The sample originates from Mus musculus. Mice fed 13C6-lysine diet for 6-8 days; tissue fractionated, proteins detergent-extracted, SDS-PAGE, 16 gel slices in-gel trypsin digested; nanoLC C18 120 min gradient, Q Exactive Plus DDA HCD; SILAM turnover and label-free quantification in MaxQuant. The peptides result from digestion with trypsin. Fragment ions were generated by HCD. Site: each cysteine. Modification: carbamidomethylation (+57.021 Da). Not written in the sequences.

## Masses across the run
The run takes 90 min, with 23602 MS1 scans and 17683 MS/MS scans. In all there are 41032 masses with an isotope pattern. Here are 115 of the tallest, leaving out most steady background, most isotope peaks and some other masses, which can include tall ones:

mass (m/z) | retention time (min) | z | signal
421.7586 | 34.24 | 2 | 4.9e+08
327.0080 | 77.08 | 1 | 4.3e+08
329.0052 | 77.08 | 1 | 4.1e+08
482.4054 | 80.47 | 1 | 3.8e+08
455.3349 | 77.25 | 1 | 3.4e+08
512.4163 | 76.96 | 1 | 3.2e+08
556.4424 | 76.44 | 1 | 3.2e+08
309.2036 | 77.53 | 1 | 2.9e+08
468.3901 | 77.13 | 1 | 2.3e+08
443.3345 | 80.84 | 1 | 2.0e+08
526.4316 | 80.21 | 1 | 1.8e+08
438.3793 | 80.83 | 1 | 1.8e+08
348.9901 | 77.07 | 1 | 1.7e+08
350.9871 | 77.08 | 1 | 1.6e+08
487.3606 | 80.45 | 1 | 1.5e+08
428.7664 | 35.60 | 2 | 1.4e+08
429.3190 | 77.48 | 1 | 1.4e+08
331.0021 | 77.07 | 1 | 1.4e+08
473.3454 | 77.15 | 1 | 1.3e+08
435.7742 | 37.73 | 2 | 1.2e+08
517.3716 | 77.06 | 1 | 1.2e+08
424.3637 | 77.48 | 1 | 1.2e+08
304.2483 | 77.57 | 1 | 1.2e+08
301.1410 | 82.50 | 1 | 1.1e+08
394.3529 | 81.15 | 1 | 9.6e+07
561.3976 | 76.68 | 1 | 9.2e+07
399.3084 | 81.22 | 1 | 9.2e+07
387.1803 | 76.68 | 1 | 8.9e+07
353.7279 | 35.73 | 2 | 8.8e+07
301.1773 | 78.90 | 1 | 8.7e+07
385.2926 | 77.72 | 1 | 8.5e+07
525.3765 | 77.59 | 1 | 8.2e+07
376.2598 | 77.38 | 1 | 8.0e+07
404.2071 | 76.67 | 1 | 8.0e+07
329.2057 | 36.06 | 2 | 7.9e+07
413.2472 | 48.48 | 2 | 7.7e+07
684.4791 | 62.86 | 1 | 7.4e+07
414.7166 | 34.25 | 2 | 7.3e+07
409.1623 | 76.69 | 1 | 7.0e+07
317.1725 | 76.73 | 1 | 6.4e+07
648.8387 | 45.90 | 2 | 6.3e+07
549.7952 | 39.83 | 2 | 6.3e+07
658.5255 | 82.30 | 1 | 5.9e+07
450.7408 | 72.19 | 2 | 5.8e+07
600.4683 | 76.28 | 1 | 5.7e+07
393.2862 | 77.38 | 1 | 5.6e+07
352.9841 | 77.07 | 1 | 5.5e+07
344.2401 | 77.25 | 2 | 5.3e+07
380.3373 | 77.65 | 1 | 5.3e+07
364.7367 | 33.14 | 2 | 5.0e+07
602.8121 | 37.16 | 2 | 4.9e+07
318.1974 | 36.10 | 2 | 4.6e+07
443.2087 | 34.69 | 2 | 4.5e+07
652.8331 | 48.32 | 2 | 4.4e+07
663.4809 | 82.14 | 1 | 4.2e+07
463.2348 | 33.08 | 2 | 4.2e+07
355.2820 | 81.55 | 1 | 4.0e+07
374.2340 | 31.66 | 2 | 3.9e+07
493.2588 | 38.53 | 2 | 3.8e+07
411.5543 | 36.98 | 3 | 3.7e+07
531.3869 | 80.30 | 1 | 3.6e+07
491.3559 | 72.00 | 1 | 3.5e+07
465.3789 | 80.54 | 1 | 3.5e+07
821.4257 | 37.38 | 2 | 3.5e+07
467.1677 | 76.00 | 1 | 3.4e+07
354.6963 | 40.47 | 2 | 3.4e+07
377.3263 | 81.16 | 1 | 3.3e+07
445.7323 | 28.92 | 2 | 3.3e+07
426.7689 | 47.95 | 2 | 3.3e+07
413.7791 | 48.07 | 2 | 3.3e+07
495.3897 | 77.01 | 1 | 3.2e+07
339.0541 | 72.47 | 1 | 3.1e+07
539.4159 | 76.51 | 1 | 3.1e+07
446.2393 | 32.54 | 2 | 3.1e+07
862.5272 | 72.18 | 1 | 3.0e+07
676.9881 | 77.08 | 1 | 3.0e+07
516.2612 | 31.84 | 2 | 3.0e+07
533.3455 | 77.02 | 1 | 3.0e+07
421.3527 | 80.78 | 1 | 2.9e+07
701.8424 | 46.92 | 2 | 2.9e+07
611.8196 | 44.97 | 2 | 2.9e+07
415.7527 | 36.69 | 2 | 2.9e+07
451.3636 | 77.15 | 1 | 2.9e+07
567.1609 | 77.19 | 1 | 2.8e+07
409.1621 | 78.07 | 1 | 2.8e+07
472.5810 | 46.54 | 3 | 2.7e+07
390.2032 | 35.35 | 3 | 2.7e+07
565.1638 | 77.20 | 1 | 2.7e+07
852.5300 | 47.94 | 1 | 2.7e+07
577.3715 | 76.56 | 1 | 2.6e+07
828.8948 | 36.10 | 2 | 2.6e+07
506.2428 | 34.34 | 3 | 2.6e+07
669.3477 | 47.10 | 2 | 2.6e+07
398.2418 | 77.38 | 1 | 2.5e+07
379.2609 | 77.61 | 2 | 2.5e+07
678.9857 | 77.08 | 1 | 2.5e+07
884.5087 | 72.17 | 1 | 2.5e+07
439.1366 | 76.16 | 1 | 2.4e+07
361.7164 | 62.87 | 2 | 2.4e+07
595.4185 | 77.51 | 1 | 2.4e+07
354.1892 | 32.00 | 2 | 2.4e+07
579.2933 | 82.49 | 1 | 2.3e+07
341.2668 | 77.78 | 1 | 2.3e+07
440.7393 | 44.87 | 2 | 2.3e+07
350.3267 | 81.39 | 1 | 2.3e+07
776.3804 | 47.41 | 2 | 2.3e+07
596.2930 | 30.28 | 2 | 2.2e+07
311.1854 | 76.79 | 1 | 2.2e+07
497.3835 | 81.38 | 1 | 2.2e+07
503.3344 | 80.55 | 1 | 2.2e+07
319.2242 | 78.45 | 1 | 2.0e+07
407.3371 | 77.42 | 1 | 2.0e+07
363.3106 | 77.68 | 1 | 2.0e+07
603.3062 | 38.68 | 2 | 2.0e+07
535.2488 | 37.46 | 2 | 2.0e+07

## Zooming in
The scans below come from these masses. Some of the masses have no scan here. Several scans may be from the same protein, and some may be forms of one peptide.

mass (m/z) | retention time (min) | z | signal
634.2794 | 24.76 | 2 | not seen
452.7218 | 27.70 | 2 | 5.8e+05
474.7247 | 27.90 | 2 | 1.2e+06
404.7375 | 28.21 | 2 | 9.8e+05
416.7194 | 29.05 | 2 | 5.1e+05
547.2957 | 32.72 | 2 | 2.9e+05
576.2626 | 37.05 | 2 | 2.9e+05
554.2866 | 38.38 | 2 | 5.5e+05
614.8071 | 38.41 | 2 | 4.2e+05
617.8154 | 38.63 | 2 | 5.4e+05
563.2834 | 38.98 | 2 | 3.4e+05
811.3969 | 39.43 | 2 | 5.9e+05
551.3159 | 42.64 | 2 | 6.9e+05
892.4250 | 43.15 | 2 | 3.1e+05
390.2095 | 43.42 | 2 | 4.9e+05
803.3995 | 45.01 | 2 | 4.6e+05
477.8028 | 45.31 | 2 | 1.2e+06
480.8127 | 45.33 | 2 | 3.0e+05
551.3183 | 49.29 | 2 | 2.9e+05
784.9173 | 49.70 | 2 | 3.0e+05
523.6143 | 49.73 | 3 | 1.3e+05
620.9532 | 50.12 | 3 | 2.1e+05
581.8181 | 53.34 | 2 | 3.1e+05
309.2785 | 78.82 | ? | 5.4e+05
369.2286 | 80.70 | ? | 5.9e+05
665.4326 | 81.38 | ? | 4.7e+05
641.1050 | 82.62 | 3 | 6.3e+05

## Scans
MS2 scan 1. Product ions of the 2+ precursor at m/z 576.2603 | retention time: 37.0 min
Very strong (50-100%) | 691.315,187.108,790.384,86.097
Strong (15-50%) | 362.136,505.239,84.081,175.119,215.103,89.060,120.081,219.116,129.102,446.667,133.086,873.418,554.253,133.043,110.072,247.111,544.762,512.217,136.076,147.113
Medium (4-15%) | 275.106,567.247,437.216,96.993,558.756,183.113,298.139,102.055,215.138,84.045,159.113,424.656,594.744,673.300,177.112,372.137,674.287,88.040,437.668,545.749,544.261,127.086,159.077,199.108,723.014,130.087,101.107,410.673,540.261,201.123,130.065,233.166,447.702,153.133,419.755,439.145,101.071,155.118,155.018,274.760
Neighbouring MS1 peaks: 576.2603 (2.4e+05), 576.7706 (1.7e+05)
Candidate: DVM(ox)VWSNER, very high, 98%
From: Liprin-alpha-3 (Ppfia3, P60469)
Explained peaks: 84.045 is imm(E-18), 88.040 is a1, 102.055 is imm(E), 175.119 is y1, 187.108 is a2, 215.103 is b2, 298.139 is b3-64, 362.136 is b3, 505.239 is y4, 544.261 is precursor-64^2, 673.300 is y5-18, 674.287 is y5-17, 691.315 is y5, 790.384 is y6, 873.418 is y7-64

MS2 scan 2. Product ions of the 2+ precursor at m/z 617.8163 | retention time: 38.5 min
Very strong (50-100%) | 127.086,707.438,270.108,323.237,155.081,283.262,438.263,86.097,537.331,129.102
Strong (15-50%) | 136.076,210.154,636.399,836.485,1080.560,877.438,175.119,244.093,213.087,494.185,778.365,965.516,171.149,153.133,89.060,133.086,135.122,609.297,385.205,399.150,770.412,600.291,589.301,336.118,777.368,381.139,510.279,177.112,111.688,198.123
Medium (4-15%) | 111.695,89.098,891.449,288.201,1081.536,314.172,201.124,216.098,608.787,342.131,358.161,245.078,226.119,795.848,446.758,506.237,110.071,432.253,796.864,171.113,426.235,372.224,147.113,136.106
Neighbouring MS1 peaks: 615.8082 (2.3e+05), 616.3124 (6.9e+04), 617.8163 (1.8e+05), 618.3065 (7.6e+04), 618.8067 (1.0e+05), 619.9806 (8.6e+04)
Candidate: GPDEEAVVDLGK(+6), very high, 99%
From: Sodium bicarbonate cotransporter 3 (Slc4a7, Q8BTY2)
Explained peaks: 86.097 is imm(L/I), 127.086 is a2, 135.122 is y1-18, 136.106 is y1-17, 153.133 is y1, 155.081 is b2, 171.113 is internal AV, 210.154 is y2, 213.087 is internal PD, 245.078 is internal DE, 270.108 is b3, 314.172 is internal VVD, 323.237 is y3, 342.131 is internal PDE, 381.139 is b4-18, 385.205 is internal AVVD, 399.150 is b4, 438.263 is y4, 537.331 is y5, 589.301 is y11^2, 609.297 is precursor-17^2, 636.399 is y6, 707.438 is y7, 836.485 is y8, 965.516 is y9, 1080.560 is y10

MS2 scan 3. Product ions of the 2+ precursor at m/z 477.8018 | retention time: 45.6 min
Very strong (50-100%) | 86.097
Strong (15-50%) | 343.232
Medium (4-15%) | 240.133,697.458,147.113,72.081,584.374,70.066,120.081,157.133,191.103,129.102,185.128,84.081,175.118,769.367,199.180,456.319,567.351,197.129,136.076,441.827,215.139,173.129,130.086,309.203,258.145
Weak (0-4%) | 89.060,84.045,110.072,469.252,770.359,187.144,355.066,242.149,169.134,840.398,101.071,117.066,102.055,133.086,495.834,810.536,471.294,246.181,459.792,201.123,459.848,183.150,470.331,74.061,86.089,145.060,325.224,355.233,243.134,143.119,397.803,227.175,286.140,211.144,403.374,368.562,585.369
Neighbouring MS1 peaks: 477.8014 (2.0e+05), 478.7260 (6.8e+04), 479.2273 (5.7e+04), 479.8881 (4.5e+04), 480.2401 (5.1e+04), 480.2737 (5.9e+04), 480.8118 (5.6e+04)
Candidate: GSLLQIPVK, very high, 99%
From: Sodium bicarbonate cotransporter 3 (Slc4a7, Q8BTY2)
Explained peaks: 70.066 is imm(P), 72.081 is imm(V), 84.045 is imm(Q-17), 84.081 is imm(K-17), 86.097 is imm(L/I), 101.071 is imm(Q), 117.066 is a2, 129.102 is y1-18, 130.086 is y1-17, 145.060 is b2, 147.113 is y1, 169.134 is internal PV-28, 173.129 is internal SL-28, 183.150 is internal IP-28, 197.129 is internal PV, 199.180 is internal LL-28, 201.123 is internal SL, 211.144 is internal IP, 227.175 is internal LL, 240.133 is b3-18, 242.149 is internal LQ, 246.181 is y2, 258.145 is b3, 325.224 is y3-18, 343.232 is y3, 355.233 is internal LLQ, 456.319 is y4, 567.351 is y5-17, 584.374 is y5, 697.458 is y6, 810.536 is y7

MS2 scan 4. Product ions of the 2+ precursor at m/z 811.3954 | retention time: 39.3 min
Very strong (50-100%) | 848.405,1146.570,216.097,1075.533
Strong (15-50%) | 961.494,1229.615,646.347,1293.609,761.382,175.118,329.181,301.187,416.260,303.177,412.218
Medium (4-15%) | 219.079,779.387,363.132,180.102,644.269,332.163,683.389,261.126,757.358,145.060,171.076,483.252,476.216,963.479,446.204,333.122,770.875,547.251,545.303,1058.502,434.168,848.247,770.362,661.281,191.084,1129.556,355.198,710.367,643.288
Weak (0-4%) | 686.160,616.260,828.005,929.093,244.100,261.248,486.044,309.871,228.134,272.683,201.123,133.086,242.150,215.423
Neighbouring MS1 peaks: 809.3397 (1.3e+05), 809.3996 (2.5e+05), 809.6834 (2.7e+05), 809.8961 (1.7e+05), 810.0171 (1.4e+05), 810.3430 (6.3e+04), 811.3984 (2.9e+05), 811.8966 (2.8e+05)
Candidate: SGAIM(ox)ANLSDTEIQR, very high, 99%
From: Liprin-alpha-3 (Ppfia3, P60469)
Explained peaks: 145.060 is b2, 175.118 is y1, 191.084 is internal M(ox)A-28, 201.123 is internal LS, 216.097 is b3, 219.079 is internal M(ox)A, 228.134 is internal NL, 242.150 is internal IQ, 261.126 is internal IM(ox), 301.187 is a4, 303.177 is y2, 329.181 is b4, 332.163 is internal AIM(ox), 333.122 is internal M(ox)AN, 412.218 is b5-64, 416.260 is y3, 446.204 is internal IM(ox)AN, 476.216 is b5, 483.252 is b6-64, 545.303 is y4, 547.251 is b6, 643.288 is b7-18, 644.269 is b7-17, 646.347 is y5, 757.358 is b8-17, 761.382 is y6, 848.405 is y7, 961.494 is y8, 1058.502 is y9-17, 1075.533 is y9, 1146.570 is y10, 1229.615 is y11-64, 1293.609 is y11

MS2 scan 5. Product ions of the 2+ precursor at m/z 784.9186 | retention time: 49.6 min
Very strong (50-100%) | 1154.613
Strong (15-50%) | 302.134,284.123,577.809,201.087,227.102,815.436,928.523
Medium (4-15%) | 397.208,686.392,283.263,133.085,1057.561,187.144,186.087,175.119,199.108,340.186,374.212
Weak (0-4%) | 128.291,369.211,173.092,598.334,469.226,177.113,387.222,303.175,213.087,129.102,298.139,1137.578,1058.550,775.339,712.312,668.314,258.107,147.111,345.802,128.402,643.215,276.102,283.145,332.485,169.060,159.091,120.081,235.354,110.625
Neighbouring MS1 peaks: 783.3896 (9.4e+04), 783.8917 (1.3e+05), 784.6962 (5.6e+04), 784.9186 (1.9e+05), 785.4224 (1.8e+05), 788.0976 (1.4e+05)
Candidate: AETLPEIEAQLAQR, very high, 99%
From: Liprin-alpha-3 (Ppfia3, P60469)
Explained peaks: 173.092 is a2, 175.119 is y1, 199.108 is internal PE-28, 201.087 is b2, 227.102 is internal PE, 284.123 is b3-18, 302.134 is b3, 303.175 is y2, 340.186 is internal LPE, 374.212 is y3, 397.208 is b4-18, 469.226 is internal PEIE, 577.809 is y10^2, 598.334 is y5-17, 686.392 is y6, 815.436 is y7, 928.523 is y8, 1057.561 is y9, 1137.578 is y10-17, 1154.613 is y10

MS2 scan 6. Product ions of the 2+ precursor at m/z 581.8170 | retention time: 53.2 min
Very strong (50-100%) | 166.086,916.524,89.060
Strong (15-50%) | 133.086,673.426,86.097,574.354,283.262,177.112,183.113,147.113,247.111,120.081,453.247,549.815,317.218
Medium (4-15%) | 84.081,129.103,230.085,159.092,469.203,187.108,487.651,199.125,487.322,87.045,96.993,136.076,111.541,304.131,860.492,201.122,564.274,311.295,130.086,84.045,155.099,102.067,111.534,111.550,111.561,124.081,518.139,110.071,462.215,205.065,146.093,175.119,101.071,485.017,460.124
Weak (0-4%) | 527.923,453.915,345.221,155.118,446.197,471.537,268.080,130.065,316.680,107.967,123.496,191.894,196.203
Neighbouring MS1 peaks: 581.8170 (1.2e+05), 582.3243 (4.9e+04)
Candidate: VM(ox)GWVSGLGLK, very high, 99%
From: Liprin-alpha-3 (Ppfia3, P60469)
Explained peaks: 84.081 is imm(K-17), 86.097 is imm(L/I), 129.103 is y1-18, 130.086 is y1-17, 147.113 is y1, 159.092 is imm(W), 183.113 is b2-64, 247.111 is b2, 304.131 is b3, 317.218 is y3, 487.322 is y5, 549.815 is precursor-64^2, 574.354 is y6, 673.426 is y7, 916.524 is y9

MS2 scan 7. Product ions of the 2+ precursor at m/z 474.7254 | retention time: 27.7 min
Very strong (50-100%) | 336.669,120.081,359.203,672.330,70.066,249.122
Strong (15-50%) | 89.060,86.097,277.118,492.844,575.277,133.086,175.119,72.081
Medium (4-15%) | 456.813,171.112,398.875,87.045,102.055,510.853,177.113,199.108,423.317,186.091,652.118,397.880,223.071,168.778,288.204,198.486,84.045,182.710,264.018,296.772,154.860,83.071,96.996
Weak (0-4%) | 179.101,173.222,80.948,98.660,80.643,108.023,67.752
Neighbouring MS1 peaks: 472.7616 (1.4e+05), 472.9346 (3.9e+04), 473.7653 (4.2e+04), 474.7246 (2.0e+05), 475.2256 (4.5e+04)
Candidate: FEPTDPSR, high, 85%
From: Sodium bicarbonate cotransporter 3 (Slc4a7, Q8BTY2)
Explained peaks: 70.066 is imm(P), 84.045 is imm(E-18), 102.055 is imm(E), 120.081 is imm(F), 171.112 is internal PT-28, 175.119 is y1, 199.108 is internal PT, 249.122 is a2, 277.118 is b2, 336.669 is y6^2, 359.203 is y3, 575.277 is y5, 672.330 is y6

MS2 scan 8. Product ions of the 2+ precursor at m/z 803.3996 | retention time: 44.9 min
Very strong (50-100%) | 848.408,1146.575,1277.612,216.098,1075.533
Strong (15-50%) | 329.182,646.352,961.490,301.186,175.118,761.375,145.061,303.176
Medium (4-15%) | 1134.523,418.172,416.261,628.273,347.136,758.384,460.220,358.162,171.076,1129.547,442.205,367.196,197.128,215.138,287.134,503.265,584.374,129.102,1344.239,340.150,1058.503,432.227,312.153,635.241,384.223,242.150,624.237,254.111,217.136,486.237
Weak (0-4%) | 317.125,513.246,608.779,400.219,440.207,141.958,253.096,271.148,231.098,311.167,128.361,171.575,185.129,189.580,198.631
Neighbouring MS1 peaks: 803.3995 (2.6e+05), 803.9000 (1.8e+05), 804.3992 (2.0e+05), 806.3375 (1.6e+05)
Compared with scan 4, the neutral mass is about 15.99 Da lighter. Recurring here: that scan's y2, y3, y5, y6, y7, y8, y9 and y10. Moved by the same mass: that scan's b5 to 460.220, y11 to 1277.612.
Candidate: SGAIMANLSDTEIQR, very high, 99%
From: Liprin-alpha-3 (Ppfia3, P60469)
Explained peaks: 145.061 is b2, 175.118 is y1, 185.129 is internal AI, 216.098 is b3, 231.098 is internal TE, 242.150 is internal IQ, 301.186 is a4, 303.176 is y2, 311.167 is b4-18, 317.125 is internal MAN, 329.182 is b4, 416.261 is y3, 432.227 is a5, 460.220 is b5, 513.246 is b6-18, 628.273 is b7-17, 646.352 is y5, 758.384 is b8, 761.375 is y6, 848.408 is y7, 961.490 is y8, 1058.503 is y9-17, 1075.533 is y9, 1129.547 is y10-17, 1146.575 is y10, 1277.612 is y11

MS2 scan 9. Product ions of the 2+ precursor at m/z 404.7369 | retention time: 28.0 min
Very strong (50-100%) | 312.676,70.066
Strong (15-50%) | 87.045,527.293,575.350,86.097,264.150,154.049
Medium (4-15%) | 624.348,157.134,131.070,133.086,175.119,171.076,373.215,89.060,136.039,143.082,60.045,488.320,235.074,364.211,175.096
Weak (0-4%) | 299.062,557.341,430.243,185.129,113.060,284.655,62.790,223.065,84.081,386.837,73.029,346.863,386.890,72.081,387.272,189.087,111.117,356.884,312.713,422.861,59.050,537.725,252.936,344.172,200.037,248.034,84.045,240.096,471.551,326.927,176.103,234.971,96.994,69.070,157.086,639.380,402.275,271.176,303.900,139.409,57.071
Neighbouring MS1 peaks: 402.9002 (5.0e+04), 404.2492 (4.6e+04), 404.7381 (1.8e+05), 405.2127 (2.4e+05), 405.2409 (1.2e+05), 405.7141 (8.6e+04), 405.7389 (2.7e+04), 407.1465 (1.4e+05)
Candidate: LAPPSPAR, moderate, 80%
From: Liprin-alpha-3 (Ppfia3, P60469), if the peptide is right
Explained peaks: 60.045 is imm(S), 70.066 is imm(P), 86.097 is imm(L/I), 157.134 is a2, 175.119 is y1, 185.129 is b2, 264.150 is y5^2, 312.676 is y6^2, 430.243 is y4, 527.293 is y5, 624.348 is y6

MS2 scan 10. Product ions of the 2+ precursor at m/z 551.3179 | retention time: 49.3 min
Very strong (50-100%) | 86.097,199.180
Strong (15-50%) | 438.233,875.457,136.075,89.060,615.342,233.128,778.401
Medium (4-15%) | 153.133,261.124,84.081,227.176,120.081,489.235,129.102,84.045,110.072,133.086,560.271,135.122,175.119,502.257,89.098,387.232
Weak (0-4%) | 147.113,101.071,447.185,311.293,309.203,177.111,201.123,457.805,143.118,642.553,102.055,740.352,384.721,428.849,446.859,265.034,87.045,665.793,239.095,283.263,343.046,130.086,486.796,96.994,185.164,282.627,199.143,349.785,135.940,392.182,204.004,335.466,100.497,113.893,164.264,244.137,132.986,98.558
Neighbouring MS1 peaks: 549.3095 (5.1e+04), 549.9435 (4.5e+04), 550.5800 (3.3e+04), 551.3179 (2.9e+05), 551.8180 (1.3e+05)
Candidate: IIPYLDAYK(+6), very high, 99%
From: Rho GTPase-activating protein 5 (Arhgap5, P97393)
Explained peaks: 86.097 is imm(L/I), 135.122 is y1-18, 136.075 is imm(Y), 153.133 is y1, 199.180 is a2, 227.176 is b2, 233.128 is internal PY-28, 261.124 is internal PY, 387.232 is y3, 392.182 is internal YLD, 438.233 is y7^2, 489.235 is internal PYLD, 502.257 is y4, 560.271 is internal PYLDA, 615.342 is y5, 778.401 is y6, 875.457 is y7

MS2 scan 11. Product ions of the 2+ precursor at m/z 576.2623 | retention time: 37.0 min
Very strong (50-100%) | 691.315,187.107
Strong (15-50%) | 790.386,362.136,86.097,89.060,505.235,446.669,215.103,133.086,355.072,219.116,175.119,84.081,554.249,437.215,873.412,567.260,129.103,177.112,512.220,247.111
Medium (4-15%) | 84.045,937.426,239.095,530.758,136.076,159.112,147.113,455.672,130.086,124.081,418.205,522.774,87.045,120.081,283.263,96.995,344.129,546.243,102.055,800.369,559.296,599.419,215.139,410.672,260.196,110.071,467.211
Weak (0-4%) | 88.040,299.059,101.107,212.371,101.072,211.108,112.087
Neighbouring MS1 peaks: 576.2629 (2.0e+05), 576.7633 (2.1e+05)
Same precursor as scan 1 and at about the same time. Shared peaks include that scan's b2, b3, y1, y4, y5 and y6.
Candidate: DVM(ox)VWSNER, very high, 99%
From: Liprin-alpha-3 (Ppfia3, P60469)
Explained peaks: 84.045 is imm(E-18), 88.040 is a1, 102.055 is imm(E), 112.087 is imm(R-17), 175.119 is y1, 187.107 is a2, 215.103 is b2, 219.116 is internal VM(ox)-28, 247.111 is internal VM(ox), 344.129 is b3-18, 362.136 is b3, 418.205 is y3, 505.235 is y4, 567.260 is precursor-18^2, 691.315 is y5, 790.386 is y6, 937.426 is y7

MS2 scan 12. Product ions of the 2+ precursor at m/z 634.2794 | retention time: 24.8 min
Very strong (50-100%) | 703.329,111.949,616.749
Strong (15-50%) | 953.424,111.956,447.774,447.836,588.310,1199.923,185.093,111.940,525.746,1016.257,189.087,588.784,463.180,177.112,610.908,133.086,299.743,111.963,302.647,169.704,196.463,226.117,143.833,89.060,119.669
Candidate: ESPSYDTPSQR at M+1, high, 85%
From: Sodium bicarbonate cotransporter 3 (Slc4a7, Q8BTY2)
Explained peaks: 189.087 is a2, 463.180 is internal PSYD, 525.746 is y9^2, 588.310 is y5, 703.329 is y6, 953.424 is y8

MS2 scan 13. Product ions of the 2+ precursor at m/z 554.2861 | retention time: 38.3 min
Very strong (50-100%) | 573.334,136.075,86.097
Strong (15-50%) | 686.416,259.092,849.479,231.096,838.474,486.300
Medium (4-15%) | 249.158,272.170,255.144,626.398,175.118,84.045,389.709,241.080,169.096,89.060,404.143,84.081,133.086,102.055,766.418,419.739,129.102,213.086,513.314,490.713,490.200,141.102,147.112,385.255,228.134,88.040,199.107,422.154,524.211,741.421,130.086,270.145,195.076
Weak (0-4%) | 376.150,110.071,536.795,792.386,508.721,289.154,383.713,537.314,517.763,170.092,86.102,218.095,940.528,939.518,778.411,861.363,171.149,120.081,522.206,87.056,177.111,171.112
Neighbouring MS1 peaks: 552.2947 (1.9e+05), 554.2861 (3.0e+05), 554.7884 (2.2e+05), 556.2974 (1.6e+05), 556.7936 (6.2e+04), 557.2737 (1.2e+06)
Candidate: EEYISTLPR, very high, 99%
From: Rho GTPase-activating protein 5 (Arhgap5, P97393)
Explained peaks: 84.045 is imm(E-18), 86.097 is imm(L/I), 102.055 is a1, 136.075 is imm(Y), 175.118 is y1, 231.096 is a2, 241.080 is b2-18, 255.144 is y2-17, 259.092 is b2, 272.170 is y2, 385.255 is y3, 404.143 is b3-18, 422.154 is b3, 486.300 is y4, 573.334 is y5, 686.416 is y6, 849.479 is y7
Probably co-isolated: APTPDLPIQR/2 at m/z 554.31, with 169.096 is b2, 270.145 is b3, 513.314 is y4, 626.398 is y5, 741.421 is y6, 838.474 is y7, 939.518 is y8

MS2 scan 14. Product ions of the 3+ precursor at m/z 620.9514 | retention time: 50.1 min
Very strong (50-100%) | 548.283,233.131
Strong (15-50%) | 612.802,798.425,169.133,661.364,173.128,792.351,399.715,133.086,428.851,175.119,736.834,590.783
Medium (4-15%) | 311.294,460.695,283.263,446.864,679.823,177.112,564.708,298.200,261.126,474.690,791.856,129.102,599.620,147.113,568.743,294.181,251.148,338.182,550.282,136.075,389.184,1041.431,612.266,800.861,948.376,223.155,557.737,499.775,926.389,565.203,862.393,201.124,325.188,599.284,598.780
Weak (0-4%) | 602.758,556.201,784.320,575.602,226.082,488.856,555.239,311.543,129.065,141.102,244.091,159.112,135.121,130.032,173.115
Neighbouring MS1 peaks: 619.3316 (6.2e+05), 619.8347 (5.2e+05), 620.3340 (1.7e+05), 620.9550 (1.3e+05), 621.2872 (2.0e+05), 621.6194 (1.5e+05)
Candidate: M(ox)LQDDEDTVHLPFER, very high, 99%
From: Sodium bicarbonate cotransporter 3 (Slc4a7, Q8BTY2)
Explained peaks: 173.128 is internal TV-28, 175.119 is y1, 201.124 is internal TV, 223.155 is internal HL-28, 233.131 is a2, 244.091 is internal QD, 251.148 is internal HL, 261.126 is b2, 325.188 is b3-64, 338.182 is internal TVH, 389.184 is b3, 399.715 is y6^2, 499.775 is y8^2, 548.283 is y4, 555.239 is b5-64, 599.620 is precursor-64^3, 612.802 is y10-18^2, 661.364 is y5, 736.834 is y12^2, 791.856 is y13-18^2, 792.351 is y13-17^2, 798.425 is y6, 800.861 is y13^2

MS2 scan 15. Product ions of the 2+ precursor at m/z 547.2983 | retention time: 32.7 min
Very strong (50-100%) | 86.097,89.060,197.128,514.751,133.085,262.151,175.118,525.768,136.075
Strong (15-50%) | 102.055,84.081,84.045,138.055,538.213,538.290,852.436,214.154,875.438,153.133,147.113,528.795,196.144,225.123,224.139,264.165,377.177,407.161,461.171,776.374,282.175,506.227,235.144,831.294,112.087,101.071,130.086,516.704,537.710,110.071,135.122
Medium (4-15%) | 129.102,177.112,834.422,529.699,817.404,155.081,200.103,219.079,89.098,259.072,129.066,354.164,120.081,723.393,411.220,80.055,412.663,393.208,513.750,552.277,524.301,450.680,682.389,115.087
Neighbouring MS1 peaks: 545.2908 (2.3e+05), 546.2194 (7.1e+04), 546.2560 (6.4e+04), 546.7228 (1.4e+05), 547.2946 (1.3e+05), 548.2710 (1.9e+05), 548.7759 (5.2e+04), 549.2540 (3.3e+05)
Candidate: QLEAQLEEK(+6), very high, 99%
From: Liprin-alpha-3 (Ppfia3, P60469)
Explained peaks: 84.045 is imm(E-18), 86.097 is imm(L/I), 101.071 is a1, 102.055 is imm(E), 135.122 is y1-18, 153.133 is y1, 214.154 is a2, 224.139 is b2-18, 225.123 is b2-17, 264.165 is y2-18, 282.175 is y2, 354.164 is b3-17, 393.208 is y3-18, 411.220 is y3, 524.301 is y4, 538.290 is precursor-18^2, 552.277 is b5-18, 723.393 is y6, 834.422 is y7-18, 852.436 is y7

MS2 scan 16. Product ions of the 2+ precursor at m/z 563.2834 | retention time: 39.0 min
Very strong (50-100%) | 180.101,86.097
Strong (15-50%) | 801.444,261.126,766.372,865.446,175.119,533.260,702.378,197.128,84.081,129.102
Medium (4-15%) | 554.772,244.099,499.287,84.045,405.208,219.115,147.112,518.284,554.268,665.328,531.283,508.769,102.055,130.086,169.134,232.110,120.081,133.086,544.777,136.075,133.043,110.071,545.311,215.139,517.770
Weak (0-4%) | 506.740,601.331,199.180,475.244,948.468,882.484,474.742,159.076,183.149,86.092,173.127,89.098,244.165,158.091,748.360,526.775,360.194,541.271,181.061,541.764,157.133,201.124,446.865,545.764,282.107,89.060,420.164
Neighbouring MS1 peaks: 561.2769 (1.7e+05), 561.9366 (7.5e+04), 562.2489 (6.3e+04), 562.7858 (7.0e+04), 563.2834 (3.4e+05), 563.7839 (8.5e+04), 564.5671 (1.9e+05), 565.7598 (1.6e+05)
Candidate: LM(ox)VTM(ox)LTER, very high, 99%
From: Liprin-alpha-3 (Ppfia3, P60469)
Explained peaks: 84.045 is imm(E-18), 86.097 is imm(L/I), 102.055 is imm(E), 158.091 is y1-17, 175.119 is y1, 197.128 is b2-64, 261.126 is b2, 360.194 is b3, 405.208 is y3, 474.742 is y8-64^2, 475.244 is y8-64^2+i, 506.740 is y8^2, 518.284 is y4, 531.283 is precursor-64^2, 554.772 is precursor-17^2, 601.331 is y5-64, 665.328 is y5, 702.378 is y6-64, 748.360 is y6-18, 766.372 is y6, 801.444 is y7-64, 865.446 is y7

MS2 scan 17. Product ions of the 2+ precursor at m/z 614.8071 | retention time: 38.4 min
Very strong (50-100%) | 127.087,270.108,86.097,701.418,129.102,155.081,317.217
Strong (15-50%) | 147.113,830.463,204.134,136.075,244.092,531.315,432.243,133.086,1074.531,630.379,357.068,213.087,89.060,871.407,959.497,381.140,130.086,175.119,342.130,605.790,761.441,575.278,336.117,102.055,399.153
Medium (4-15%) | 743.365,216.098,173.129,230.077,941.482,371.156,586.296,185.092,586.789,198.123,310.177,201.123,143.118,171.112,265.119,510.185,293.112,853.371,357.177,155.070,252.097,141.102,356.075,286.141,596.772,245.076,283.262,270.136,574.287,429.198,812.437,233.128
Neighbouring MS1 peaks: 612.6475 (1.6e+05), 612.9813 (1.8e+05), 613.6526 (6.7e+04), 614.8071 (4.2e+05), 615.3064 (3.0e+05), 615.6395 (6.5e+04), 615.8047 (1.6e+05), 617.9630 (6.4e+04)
Against scan 2, this peptide measures about 6.02 Da lighter. The peaks in common include scan 2's b2, b3 and b4. Shifted by that mass: scan 2's y1 to 147.113, y2 to 204.134, y3 to 317.217, y4 to 432.243, y5 to 531.315.
Candidate: GPDEEAVVDLGK, very high, 99%
From: Sodium bicarbonate cotransporter 3 (Slc4a7, Q8BTY2)
Explained peaks: 86.097 is imm(L/I), 102.055 is imm(E), 127.087 is a2, 129.102 is y1-18, 130.086 is y1-17, 143.118 is internal AV-28, 147.113 is y1, 155.081 is b2, 171.112 is internal AV, 185.092 is internal PD-28, 204.134 is y2, 213.087 is internal PD, 245.076 is internal DE, 252.097 is b3-18, 270.108 is b3, 286.141 is internal DLG, 317.217 is y3, 342.130 is internal PDE, 371.156 is a4, 381.140 is b4-18, 399.153 is b4, 429.198 is internal EEAV, 432.243 is y4, 510.185 is b5-18, 531.315 is y5, 586.296 is y11^2, 605.790 is precursor-18^2, 630.379 is y6, 701.418 is y7, 812.437 is y8-18, 830.463 is y8, 941.482 is y9-18, 959.497 is y9, 1074.531 is y10

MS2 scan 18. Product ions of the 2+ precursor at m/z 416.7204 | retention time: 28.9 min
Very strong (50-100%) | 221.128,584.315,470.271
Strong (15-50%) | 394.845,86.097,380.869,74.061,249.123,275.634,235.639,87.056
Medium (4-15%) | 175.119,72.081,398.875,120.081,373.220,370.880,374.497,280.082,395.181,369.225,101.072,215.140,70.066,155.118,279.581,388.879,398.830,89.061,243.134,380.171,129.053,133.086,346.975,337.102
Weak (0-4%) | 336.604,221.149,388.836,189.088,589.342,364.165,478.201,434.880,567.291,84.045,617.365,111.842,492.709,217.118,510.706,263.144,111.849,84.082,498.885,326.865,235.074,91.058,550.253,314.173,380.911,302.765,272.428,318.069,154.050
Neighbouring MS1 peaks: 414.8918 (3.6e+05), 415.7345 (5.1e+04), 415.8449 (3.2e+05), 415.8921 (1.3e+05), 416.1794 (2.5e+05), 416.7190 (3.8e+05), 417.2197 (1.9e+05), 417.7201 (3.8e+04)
Candidate: TFNPPTR, high, 90%
From: Rho GTPase-activating protein 5 (Arhgap5, P97393)
Explained peaks: 70.066 is imm(P), 74.061 is a1, 87.056 is imm(N), 120.081 is imm(F), 175.119 is y1, 221.128 is a2, 235.639 is y4^2, 249.123 is b2, 373.220 is y3, 470.271 is y4, 567.291 is y5-17, 584.315 is y5

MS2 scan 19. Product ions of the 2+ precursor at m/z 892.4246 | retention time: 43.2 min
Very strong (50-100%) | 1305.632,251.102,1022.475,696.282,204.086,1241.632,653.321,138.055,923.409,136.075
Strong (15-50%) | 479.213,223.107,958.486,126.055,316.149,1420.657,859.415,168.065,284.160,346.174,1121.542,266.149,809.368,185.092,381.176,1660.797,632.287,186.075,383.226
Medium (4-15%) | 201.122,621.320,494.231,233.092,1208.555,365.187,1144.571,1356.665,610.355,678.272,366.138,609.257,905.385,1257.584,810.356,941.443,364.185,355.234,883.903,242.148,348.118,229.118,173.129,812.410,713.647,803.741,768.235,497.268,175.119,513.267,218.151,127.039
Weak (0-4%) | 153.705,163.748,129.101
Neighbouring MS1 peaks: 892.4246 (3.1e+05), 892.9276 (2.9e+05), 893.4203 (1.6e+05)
Candidate: YSIDPSVVNISDEM(ox)AK, very high, 99%
From: Sodium bicarbonate cotransporter 3 (Slc4a7, Q8BTY2)
Explained peaks: 129.101 is y1-18, 136.075 is imm(Y), 185.092 is internal PS, 201.122 is y2-17, 218.151 is y2, 223.107 is a2, 229.118 is internal ID, 233.092 is b2-18, 251.102 is b2, 266.149 is internal PSV-18, 284.160 is internal PSV, 316.149 is internal SID, 346.174 is b3-18, 364.185 is b3, 365.187 is y3, 383.226 is internal PSVV, 479.213 is b4, 494.231 is y4, 497.268 is internal PSVVN, 609.257 is y5, 610.355 is internal PSVVNI, 621.320 is y12-64^2, 632.287 is y6-64, 653.321 is y12^2, 678.272 is y6-18, 696.282 is y6, 809.368 is y7, 859.415 is y8-64, 883.903 is precursor-17^2, 923.409 is y8, 958.486 is y9-64, 1022.475 is y9, 1121.542 is y10, 1241.632 is y12-64, 1305.632 is y12, 1356.665 is y13-64, 1420.657 is y13

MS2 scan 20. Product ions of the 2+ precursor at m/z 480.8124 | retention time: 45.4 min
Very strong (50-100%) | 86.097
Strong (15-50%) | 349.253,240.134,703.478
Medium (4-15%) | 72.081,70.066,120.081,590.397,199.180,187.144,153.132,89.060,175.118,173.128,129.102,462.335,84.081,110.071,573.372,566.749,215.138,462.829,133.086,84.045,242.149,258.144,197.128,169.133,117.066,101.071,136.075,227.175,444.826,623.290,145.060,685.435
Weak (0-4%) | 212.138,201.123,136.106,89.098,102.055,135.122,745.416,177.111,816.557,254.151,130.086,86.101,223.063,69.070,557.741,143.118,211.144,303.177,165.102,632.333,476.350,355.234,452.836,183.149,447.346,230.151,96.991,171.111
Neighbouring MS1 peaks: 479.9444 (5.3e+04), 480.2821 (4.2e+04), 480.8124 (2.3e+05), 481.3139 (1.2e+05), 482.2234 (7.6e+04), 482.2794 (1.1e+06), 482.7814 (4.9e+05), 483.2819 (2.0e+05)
Relative to scan 3, the neutral mass is about 6.02 Da heavier. Recurring here: scan 3's b2 and b3. Moved by the same mass: that scan's y1 to 153.132, y3 to 349.253, y4 to 462.335, y5 to 590.397, y6 to 703.478.
Candidate: GSLLQIPVK(+6), very high, 99%
From: Sodium bicarbonate cotransporter 3 (Slc4a7, Q8BTY2)
Explained peaks: 70.066 is imm(P), 72.081 is imm(V), 84.045 is imm(Q-17), 86.097 is imm(L/I), 101.071 is imm(Q), 117.066 is a2, 135.122 is y1-18, 136.106 is y1-17, 145.060 is b2, 153.132 is y1, 169.133 is internal PV-28, 173.128 is internal SL-28, 183.149 is internal IP-28, 197.128 is internal PV, 199.180 is internal LL-28, 201.123 is internal SL, 211.144 is internal IP, 227.175 is internal LL, 230.151 is a3, 240.134 is b3-18, 242.149 is internal LQ, 258.144 is b3, 349.253 is y3, 355.234 is internal LLQ, 462.335 is y4, 573.372 is y5-17, 590.397 is y5, 703.478 is y6, 816.557 is y7

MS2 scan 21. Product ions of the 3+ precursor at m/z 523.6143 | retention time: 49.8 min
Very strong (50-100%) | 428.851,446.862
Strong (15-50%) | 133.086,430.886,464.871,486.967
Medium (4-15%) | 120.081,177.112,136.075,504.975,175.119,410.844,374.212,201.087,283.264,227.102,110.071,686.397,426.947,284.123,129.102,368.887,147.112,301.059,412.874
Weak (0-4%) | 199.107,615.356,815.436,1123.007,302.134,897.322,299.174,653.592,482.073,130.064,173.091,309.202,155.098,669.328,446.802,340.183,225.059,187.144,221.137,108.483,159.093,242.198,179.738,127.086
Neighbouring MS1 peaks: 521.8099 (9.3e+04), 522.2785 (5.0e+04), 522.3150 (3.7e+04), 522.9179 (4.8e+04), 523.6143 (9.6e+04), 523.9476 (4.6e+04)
The same neutral mass as scan 5, in a different charge state and at about the same time. Recurring here: scan 5's b2, b3, y1, y3, y6 and y7.
Candidate: AETLPEIEAQLAQR, high, 90%
From: Liprin-alpha-3 (Ppfia3, P60469)
Explained peaks: 173.091 is a2, 175.119 is y1, 201.087 is b2, 284.123 is b3-18, 302.134 is b3, 374.212 is y3, 615.356 is y5, 686.397 is y6, 815.436 is y7

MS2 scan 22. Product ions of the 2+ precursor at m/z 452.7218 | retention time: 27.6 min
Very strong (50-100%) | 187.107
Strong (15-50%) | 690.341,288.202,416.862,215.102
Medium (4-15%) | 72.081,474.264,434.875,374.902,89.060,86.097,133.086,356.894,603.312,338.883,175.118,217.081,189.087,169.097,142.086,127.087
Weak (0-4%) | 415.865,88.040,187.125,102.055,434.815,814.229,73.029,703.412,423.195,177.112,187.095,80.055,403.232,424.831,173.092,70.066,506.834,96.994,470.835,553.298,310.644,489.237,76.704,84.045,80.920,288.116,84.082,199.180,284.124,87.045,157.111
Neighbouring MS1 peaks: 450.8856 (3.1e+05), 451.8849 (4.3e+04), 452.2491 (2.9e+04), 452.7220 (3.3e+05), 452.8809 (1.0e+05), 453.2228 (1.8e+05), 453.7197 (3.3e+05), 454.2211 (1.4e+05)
Candidate: DVSEADLR, very high, 99%
From: Rho GTPase-activating protein 5 (Arhgap5, P97393)
Explained peaks: 72.081 is imm(V), 84.045 is imm(E-18), 86.097 is imm(L/I), 88.040 is a1, 102.055 is imm(E), 175.118 is y1, 187.107 is a2, 189.087 is internal SE-28, 215.102 is b2, 217.081 is internal SE, 284.124 is b3-18, 288.116 is internal SEA, 288.202 is y2, 403.232 is y3, 474.264 is y4, 603.312 is y5, 690.341 is y6

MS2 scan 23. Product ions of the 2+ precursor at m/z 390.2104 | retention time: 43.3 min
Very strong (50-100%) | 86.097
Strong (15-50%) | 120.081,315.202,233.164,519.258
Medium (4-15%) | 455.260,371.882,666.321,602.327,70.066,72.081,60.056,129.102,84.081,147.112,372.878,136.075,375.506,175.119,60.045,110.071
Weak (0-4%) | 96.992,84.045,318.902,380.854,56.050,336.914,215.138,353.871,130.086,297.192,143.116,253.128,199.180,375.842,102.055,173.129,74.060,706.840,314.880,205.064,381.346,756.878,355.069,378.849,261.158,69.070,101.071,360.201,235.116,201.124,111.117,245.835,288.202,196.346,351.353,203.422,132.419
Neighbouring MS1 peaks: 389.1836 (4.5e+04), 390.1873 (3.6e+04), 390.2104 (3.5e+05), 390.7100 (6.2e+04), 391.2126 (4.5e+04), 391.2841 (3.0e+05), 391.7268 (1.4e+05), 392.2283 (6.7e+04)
Candidate: LFGM(ox)PAK, high, 90%
From: Sodium bicarbonate cotransporter 3 (Slc4a7, Q8BTY2) (or a close relative)
Explained peaks: 70.066 is imm(P), 84.081 is imm(K-17), 86.097 is imm(L/I), 120.081 is imm(F), 129.102 is y1-18, 130.086 is y1-17, 147.112 is y1, 201.124 is y2-17, 205.064 is internal GM(ox), 233.164 is a2, 261.158 is b2, 297.192 is y3-18, 315.202 is y3, 455.260 is y5-64, 519.258 is y5, 602.327 is y6-64, 666.321 is y6

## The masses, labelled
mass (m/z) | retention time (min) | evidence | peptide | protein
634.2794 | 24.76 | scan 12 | ESPSYDTPSQR at M+1 | Slc4a7
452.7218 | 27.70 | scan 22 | DVSEADLR | Arhgap5
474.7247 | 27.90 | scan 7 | FEPTDPSR | Slc4a7
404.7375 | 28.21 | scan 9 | LAPPSPAR (uncertain) | Ppfia3, if the peptide is right
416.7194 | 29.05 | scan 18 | TFNPPTR | Arhgap5
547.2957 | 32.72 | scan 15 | QLEAQLEEK(+6) | Ppfia3
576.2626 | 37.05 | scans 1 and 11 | DVM(ox)VWSNER | Ppfia3
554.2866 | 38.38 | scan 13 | EEYISTLPR | Arhgap5
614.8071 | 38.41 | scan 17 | GPDEEAVVDLGK | Slc4a7
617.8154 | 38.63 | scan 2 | GPDEEAVVDLGK(+6) | Slc4a7
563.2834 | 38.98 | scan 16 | LM(ox)VTM(ox)LTER | Ppfia3
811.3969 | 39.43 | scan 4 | SGAIM(ox)ANLSDTEIQR | Ppfia3
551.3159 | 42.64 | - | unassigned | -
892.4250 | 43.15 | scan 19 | YSIDPSVVNISDEM(ox)AK | Slc4a7
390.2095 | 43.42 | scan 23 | LFGM(ox)PAK | Slc4a7 (or a close relative)
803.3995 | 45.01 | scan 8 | SGAIMANLSDTEIQR | Ppfia3
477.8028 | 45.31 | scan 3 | GSLLQIPVK | Slc4a7
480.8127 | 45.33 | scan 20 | GSLLQIPVK(+6) | Slc4a7
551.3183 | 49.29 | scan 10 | IIPYLDAYK(+6) | Arhgap5
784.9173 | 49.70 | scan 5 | AETLPEIEAQLAQR | Ppfia3
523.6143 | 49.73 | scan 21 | AETLPEIEAQLAQR | Ppfia3
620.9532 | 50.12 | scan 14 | M(ox)LQDDEDTVHLPFER | Slc4a7
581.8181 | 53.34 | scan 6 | VM(ox)GWVSGLGLK | Ppfia3
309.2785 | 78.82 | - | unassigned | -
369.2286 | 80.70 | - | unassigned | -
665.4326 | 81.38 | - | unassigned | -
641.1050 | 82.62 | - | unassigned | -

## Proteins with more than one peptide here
- Scans 1, 4, 5, 6, 8, 11, 15, 16 and 21: 6 peptides of Liprin-alpha-3 (Ppfia3, P60469). These scans cover residues 31-39, 368-381, 401-409, 867-881 and 1037-1056 of its 1194 residues. Scan 9 may belong here too.
- Scans 2, 3, 7, 12, 14, 17, 19, 20 and 23: 7 peptides of Sodium bicarbonate cotransporter 3 (Slc4a7, Q8BTY2). These scans cover residues 17-28, 88-98, 759-766, 844-850, 944-967 and 971-986 of its 1034 residues. 1 of the peptides could also come from a close relative.
- Scans 10, 13, 18 and 22: 4 peptides of Rho GTPase-activating protein 5 (Arhgap5, P97393). These scans cover residues 255-263, 336-344, 772-779 and 1247-1253 of its 1503 residues.